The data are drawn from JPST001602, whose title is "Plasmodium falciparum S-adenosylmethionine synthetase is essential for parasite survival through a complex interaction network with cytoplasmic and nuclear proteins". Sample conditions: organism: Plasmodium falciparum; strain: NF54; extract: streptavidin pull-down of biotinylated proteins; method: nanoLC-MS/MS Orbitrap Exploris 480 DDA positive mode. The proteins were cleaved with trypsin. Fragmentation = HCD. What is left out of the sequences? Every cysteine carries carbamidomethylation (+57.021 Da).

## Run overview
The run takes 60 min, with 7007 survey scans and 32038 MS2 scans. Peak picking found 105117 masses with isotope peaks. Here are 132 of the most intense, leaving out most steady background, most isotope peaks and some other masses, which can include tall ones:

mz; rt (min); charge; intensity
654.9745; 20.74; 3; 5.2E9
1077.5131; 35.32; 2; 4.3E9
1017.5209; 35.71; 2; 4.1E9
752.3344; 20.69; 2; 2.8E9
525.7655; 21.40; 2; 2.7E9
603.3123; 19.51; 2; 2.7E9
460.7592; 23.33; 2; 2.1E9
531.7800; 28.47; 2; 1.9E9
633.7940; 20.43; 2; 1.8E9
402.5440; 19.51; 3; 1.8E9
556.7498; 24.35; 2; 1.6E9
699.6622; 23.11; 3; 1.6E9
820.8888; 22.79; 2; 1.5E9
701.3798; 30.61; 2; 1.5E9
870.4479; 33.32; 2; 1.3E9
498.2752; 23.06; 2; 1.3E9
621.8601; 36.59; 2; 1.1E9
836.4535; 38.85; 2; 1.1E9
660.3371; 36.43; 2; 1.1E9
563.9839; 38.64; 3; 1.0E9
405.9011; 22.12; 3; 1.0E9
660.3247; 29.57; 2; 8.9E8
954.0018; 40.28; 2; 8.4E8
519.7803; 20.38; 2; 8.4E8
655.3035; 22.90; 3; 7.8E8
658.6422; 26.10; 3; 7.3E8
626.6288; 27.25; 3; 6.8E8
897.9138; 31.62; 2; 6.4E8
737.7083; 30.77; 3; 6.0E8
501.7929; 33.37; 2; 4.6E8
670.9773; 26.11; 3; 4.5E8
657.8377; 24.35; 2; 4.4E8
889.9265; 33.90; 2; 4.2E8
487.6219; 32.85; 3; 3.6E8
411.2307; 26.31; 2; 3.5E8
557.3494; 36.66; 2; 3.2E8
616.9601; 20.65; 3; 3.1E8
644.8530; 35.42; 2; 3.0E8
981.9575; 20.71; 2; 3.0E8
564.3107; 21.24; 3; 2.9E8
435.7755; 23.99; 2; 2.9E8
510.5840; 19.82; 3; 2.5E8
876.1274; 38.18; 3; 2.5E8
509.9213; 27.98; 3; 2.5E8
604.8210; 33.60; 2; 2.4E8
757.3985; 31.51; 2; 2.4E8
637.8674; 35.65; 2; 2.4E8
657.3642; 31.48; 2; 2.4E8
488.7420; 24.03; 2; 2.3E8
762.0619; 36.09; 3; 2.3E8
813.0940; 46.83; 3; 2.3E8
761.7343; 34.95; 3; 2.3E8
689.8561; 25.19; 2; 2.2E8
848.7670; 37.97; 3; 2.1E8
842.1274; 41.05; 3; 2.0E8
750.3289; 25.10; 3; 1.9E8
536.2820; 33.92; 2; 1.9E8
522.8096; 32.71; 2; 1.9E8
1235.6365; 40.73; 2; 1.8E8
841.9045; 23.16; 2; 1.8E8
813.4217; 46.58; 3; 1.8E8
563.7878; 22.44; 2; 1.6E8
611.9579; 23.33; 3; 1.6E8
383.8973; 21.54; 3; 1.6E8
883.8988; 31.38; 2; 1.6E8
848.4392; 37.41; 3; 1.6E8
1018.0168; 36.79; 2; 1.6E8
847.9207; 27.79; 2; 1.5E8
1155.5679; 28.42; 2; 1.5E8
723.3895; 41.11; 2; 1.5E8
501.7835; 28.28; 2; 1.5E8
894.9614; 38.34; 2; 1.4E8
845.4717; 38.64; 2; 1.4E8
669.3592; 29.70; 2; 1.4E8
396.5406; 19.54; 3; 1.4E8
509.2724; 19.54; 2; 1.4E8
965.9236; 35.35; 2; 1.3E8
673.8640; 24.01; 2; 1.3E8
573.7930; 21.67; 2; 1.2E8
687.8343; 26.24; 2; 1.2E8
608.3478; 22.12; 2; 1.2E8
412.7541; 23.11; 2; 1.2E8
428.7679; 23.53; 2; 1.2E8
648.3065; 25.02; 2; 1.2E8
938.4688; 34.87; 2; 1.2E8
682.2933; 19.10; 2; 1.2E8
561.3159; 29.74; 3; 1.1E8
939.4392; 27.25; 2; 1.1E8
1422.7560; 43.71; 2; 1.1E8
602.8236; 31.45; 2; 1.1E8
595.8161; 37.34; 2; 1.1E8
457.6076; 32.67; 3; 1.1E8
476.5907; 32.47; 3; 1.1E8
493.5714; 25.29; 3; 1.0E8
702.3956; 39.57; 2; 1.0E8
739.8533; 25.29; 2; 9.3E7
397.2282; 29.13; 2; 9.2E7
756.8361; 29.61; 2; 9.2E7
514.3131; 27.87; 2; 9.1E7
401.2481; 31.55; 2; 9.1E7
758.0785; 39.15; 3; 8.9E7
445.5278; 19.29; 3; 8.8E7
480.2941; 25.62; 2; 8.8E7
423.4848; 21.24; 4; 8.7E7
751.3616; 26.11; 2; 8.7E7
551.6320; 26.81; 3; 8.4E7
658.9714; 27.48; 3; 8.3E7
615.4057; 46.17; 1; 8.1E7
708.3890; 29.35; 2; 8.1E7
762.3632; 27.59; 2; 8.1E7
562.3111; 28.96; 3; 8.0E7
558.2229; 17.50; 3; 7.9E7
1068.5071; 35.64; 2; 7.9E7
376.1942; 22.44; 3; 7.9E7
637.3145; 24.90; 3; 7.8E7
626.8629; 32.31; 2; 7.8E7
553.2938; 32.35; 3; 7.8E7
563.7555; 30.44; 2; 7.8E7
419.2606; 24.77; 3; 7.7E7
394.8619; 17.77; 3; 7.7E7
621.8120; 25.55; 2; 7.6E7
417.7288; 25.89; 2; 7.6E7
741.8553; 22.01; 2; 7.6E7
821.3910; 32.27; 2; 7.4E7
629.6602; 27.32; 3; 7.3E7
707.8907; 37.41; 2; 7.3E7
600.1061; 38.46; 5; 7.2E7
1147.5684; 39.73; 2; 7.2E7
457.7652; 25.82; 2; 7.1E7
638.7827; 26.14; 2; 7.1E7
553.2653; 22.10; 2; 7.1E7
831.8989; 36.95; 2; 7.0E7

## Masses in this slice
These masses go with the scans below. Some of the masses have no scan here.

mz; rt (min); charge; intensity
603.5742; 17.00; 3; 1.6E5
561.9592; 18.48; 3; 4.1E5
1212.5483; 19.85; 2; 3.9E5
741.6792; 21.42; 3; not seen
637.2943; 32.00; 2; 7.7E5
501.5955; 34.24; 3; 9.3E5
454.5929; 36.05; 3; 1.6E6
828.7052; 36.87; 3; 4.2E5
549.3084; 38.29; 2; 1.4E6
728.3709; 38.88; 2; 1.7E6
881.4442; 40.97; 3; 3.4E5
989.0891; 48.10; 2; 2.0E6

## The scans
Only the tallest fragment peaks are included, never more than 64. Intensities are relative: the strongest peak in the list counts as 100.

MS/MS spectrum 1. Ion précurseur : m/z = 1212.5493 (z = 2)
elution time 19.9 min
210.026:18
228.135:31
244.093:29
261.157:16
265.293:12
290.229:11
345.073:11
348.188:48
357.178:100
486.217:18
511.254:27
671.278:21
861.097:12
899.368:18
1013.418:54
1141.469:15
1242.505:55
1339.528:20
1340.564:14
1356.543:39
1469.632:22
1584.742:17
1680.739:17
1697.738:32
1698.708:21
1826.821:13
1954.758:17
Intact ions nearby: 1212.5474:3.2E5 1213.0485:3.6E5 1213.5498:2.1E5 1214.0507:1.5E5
Proposed peptides:
1) INEIEQNNLNTQNNNCYSNK, probability 99%
Peak annotations: y2 = 261.157; y3 = 348.188; y4 = 511.254; y5 = 671.278; y7 = 899.368; y8 = 1013.418; y9 = 1141.469; y10 = 1242.505; y11 = 1356.543; y12 = 1469.632; y14 = 1697.738; b2 = 228.135; b3 = 357.178; y11-NH3 = 1339.528; int(NE) = 244.093; int(NEIE) = 486.217

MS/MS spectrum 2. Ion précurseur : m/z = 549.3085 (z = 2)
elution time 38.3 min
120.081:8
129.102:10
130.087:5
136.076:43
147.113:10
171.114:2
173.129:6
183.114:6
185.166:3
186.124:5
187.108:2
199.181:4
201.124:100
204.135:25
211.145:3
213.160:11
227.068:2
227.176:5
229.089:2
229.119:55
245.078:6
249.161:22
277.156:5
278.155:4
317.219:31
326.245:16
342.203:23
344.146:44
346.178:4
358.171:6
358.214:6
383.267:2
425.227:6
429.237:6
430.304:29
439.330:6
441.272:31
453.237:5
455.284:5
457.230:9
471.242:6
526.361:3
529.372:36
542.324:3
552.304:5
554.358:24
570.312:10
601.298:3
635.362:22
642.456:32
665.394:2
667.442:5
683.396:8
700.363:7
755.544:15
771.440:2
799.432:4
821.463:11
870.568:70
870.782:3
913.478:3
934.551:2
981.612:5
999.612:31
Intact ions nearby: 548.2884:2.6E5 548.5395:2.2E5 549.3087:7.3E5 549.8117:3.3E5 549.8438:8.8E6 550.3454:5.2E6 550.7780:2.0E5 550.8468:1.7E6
Proposed peptides:
1) YLSVPLFMK, probability 99%
Peak annotations: y1 = 147.113; y2 = 278.155; y3 = 425.227; y5 = 635.362; y7 = 821.463; y8 = 934.551; b2 = 277.156; y1-H2O = 129.102; y1-NH3 = 130.087; b3-H2O = 346.178; a2 = 249.161; F immonium = 120.081; Y immonium = 136.076
Apparently also in the isolation window: VEDLIVLLGK/2 at m/z 549.84, with y2 = 204.135; b2 = 229.119; y3 = 317.219; b3 = 344.146; y4 = 430.304; b4 = 457.230; y5 = 529.372; y6 = 642.456; y7 = 755.544; y8 = 870.568; y9 = 999.612

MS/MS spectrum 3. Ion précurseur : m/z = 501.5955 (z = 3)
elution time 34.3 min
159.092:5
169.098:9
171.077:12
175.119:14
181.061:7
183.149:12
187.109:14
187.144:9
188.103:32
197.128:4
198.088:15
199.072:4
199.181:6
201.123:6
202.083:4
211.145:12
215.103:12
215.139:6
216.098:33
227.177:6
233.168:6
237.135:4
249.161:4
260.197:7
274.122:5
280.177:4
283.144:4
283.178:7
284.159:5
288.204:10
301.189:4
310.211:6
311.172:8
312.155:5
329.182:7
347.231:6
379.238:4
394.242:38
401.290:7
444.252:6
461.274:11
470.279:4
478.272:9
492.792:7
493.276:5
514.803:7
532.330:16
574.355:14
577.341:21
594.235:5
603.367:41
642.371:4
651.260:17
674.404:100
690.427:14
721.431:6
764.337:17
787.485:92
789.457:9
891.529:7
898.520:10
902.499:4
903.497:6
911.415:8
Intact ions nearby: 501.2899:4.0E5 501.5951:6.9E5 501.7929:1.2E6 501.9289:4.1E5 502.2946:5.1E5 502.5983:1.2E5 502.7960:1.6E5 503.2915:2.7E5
Proposed peptides:
1) EDMVHGLFLNSIK, probability 90%
Peak annotations: y2 = 260.197; y3 = 347.231; y4 = 461.274; y5 = 574.355; y6 = 721.431; y8 = 891.529; y9(2+) = 514.803; y4-NH3 = 444.252; b5-H2O = 594.235; b6-H2O = 651.260; b7-H2O = 764.337; b8-H2O = 911.415
Apparently also in the isolation window: NTLAAMLIR/2 at m/z 501.79, with y1 = 175.119; b2 = 216.098; y2 = 288.204; b3 = 329.182; y3 = 401.290; y4 = 532.330; y5 = 603.367; y6 = 674.404; y7 = 787.485

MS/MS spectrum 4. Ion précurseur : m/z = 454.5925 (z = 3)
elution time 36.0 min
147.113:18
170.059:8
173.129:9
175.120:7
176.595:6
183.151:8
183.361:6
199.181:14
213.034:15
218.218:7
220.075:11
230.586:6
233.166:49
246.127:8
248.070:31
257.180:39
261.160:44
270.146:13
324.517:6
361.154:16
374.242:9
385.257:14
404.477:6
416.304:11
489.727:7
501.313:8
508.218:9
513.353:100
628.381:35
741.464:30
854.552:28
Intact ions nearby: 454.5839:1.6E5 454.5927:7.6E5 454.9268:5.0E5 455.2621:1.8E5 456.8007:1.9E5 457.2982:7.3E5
Proposed peptides:
1) SCLFLLDPLRK, probability 99%
Peak annotations: y1 = 147.113; y3 = 416.304; y4 = 513.353; y4(2+) = 257.180; y5 = 628.381; y6 = 741.464; y7 = 854.552; y8(2+) = 501.313; b2 = 248.070; b3 = 361.154; b4 = 508.218; a2 = 220.075; int(LF-CO) = 233.166; int(LF) = 261.160

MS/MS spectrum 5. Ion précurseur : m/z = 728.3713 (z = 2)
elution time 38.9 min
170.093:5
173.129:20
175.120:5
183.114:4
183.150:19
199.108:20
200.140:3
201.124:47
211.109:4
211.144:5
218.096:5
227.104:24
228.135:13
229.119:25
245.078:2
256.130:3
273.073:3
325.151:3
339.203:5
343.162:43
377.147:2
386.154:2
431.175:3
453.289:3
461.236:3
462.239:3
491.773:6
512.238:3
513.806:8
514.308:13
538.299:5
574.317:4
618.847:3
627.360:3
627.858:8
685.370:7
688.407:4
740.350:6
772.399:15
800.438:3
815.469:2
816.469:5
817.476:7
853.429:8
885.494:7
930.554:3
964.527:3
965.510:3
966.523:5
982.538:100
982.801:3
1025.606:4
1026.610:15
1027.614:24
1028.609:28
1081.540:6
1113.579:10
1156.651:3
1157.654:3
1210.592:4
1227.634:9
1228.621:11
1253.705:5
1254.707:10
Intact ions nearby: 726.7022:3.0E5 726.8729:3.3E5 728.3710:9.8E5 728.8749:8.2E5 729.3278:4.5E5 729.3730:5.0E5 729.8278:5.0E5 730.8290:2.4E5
Proposed peptides:
1) DINMPISFYISR, probability 99%
Peak annotations: y1 = 175.120; y4 = 538.299; y5 = 685.370; y6 = 772.399; y8 = 982.538; y8(2+) = 491.773; y9 = 1113.579; b2 = 229.119; b3 = 343.162; y8-H2O = 964.527; y8-NH3 = 965.510; y10-NH3 = 1210.592; b2-H2O = 211.109; b3-H2O = 325.151; a2 = 201.124; int(PI-CO) = 183.150; int(IN-CO) = 200.140; int(PI) = 211.144; int(IN) = 228.135

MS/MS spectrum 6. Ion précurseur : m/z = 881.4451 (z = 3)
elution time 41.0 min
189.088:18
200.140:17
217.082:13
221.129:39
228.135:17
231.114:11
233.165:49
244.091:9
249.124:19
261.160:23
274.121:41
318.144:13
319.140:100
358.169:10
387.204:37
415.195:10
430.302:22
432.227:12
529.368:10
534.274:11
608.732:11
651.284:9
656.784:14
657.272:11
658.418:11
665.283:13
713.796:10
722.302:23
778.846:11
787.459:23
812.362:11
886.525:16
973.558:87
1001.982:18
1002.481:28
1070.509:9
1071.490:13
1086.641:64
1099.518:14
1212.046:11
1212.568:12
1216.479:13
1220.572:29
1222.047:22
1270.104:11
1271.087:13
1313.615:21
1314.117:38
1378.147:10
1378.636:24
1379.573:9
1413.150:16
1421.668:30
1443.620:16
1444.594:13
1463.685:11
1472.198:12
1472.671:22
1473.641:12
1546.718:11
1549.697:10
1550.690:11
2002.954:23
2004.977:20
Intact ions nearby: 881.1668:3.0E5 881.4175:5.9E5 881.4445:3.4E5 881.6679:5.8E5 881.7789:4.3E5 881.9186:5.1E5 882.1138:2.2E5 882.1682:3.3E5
Proposed peptides:
1) MPCYDKYEEINILSVEEVGLLK, probability 90%
Peak annotations: y4 = 430.302; y5 = 529.368; y6 = 658.418; y7 = 787.459; y8 = 886.525; y9 = 973.558; y10 = 1086.641; b9 = 1216.479; b9(2+) = 608.732; b10(2+) = 665.283; b11 = 1443.620; b11(2+) = 722.302; b12(2+) = 778.846; b11-NH3(2+) = 713.796

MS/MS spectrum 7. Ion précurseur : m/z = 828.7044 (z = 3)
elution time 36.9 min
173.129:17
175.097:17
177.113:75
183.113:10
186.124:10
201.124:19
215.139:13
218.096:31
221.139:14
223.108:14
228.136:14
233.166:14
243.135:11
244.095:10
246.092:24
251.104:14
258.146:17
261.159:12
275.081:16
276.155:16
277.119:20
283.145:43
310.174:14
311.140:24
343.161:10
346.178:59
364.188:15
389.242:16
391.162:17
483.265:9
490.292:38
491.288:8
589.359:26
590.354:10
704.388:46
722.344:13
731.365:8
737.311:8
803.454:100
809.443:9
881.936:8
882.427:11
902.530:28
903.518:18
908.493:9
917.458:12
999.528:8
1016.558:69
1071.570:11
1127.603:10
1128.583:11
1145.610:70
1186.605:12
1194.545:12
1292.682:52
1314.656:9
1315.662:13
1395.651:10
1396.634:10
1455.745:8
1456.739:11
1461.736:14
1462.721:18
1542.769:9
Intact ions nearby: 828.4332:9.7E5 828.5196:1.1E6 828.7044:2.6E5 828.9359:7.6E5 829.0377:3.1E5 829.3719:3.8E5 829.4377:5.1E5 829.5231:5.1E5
Proposed peptides:
1) NMNCMASDVFQDYVKEELYK, probability 90%
Peak annotations: y2 = 310.174; y6 = 809.443; y7 = 908.493; y8 = 1071.570; y9 = 1186.605; y10 = 1314.656; y11 = 1461.736; y11(2+) = 731.365; y14(2+) = 881.936; y15(2+) = 917.458; b2 = 246.092; y12-H2O = 1542.769; a2 = 218.096; y10 iso1 = 1315.662

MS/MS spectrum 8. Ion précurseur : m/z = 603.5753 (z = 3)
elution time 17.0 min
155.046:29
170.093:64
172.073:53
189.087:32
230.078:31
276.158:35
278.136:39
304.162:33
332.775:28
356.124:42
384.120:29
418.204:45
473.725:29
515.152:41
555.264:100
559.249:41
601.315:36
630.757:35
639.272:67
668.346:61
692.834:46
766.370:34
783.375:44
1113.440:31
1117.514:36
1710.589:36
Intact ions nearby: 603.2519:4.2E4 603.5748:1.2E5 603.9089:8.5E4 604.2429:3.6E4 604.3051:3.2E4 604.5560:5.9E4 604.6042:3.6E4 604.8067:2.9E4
Proposed peptides:
1) GNDNMCGNYDIHNER, probability 99%
Peak annotations: y2 = 304.162; y3 = 418.204; y4 = 555.264; y4(2+) = 278.136; y5 = 668.346; y6 = 783.375; y7(2+) = 473.725; y9 = 1117.514; y9(2+) = 559.249; y10(2+) = 639.272; b2 = 172.073; y10-NH3(2+) = 630.757; b2-NH3 = 155.046; b4-NH3 = 384.120; b5-NH3 = 515.152; int(ND) = 230.078

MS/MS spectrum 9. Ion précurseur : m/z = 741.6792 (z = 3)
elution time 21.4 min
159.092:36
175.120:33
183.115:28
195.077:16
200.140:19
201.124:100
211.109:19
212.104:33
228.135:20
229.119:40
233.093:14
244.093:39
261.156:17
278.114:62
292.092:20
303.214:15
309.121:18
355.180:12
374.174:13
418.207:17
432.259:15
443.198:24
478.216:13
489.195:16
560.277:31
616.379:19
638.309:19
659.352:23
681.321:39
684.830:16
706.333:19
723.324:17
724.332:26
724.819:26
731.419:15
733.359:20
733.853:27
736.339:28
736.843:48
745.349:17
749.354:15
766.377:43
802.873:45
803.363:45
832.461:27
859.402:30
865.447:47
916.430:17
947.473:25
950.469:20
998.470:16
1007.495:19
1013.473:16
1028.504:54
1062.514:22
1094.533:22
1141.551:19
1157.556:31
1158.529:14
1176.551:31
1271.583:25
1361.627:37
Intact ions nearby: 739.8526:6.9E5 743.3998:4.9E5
Proposed peptides:
1) EVYNIDQGQNDDTDAIEKR, probability 99%
Peak annotations: y1 = 175.120; y2 = 303.214; y3 = 432.259; y5 = 616.379; y6 = 731.419; y7 = 832.461; y8 = 947.473; y9 = 1062.514; y10 = 1176.551; y12 = 1361.627; y12(2+) = 681.321; y13(2+) = 745.349; y14(2+) = 802.873; y15(2+) = 859.402; y16(2+) = 916.430; b2 = 229.119; y10-H2O = 1158.529; y13-H2O(2+) = 736.339; y13-NH3(2+) = 736.843; b2-H2O = 211.109; b3-H2O = 374.174; b4-NH3 = 489.195; a2 = 201.124; int(NI-CO) = 200.140; int(NI) = 228.135; int(DQ) = 244.093; int(YN) = 278.114

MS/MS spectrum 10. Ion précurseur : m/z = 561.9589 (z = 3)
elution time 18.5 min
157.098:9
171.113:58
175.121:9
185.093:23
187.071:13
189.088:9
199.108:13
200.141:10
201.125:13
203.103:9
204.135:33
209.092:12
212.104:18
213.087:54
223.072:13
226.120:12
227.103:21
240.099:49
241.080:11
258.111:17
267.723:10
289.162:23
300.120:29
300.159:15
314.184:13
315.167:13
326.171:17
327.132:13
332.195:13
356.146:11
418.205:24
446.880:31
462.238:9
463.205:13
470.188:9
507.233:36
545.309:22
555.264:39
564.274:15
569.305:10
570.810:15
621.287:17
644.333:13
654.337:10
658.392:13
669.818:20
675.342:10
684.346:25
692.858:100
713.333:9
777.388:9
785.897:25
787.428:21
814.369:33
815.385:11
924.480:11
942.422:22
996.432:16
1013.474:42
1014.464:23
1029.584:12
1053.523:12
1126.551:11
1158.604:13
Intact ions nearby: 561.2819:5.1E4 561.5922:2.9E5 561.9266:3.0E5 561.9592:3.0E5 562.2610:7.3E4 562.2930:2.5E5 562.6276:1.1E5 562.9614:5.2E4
Proposed peptides:
1) LGEPEENKEINVQGK, probability 99%
Peak annotations: y2 = 204.135; y3 = 332.195; y5 = 545.309; y6 = 658.392; y7 = 787.428; y9 = 1029.584; y10 = 1158.604; y11(2+) = 644.333; y12(2+) = 692.858; y14(2+) = 785.897; b2 = 171.113; b3 = 300.159; y3-H2O = 314.184; y3-NH3 = 315.167; y10-H2O(2+) = 570.810; y12-NH3(2+) = 684.346; y14-NH3(2+) = 777.388; int(EPE) = 356.146; int(PEEN) = 470.188

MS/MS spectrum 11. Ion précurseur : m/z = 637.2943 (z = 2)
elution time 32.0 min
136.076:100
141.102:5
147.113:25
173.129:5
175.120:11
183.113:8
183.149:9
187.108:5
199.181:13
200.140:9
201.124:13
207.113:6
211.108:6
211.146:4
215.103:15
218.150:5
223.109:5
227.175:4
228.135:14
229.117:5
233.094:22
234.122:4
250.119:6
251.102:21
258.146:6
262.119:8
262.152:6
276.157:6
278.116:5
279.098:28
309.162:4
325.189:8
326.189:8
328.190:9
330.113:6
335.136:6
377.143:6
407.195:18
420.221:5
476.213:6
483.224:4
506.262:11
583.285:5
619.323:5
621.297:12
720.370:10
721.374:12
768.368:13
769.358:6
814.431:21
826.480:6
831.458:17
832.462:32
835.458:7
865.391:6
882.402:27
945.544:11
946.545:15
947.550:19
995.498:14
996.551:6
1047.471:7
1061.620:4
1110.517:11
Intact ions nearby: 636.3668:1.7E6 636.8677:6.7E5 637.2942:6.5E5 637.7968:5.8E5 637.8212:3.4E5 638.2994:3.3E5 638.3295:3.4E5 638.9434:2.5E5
Proposed peptides:
1) YDINFDVMEK, probability 99%
Peak annotations: y1 = 147.113; y2 = 276.157; y3 = 407.195; y4 = 506.262; y5 = 621.297; y6 = 768.368; y7 = 882.402; y8 = 995.498; y9 = 1110.517; b2 = 279.098; y2-H2O = 258.146; y7-NH3 = 865.391; a2 = 251.102; int(DV-CO) = 187.108; int(IN-CO) = 200.140; int(DI-CO) = 201.124; int(DV) = 215.103; int(IN) = 228.135; int(DI) = 229.117; int(NF-CO) = 234.122; int(NF) = 262.119; int(NFDV) = 476.213; Y immonium = 136.076

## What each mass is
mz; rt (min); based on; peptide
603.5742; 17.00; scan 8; GNDNMCGNYDIHNER
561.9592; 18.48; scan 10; LGEPEENKEINVQGK
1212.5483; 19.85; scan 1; INEIEQNNLNTQNNNCYSNK
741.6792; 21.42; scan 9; EVYNIDQGQNDDTDAIEKR
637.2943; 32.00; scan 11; YDINFDVMEK
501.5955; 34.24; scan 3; EDMVHGLFLNSIK
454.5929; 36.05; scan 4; SCLFLLDPLRK
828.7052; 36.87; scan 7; NMNCMASDVFQDYVKEELYK
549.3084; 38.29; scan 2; YLSVPLFMK
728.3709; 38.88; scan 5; DINMPISFYISR
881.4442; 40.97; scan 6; MPCYDKYEEINILSVEEVGLLK
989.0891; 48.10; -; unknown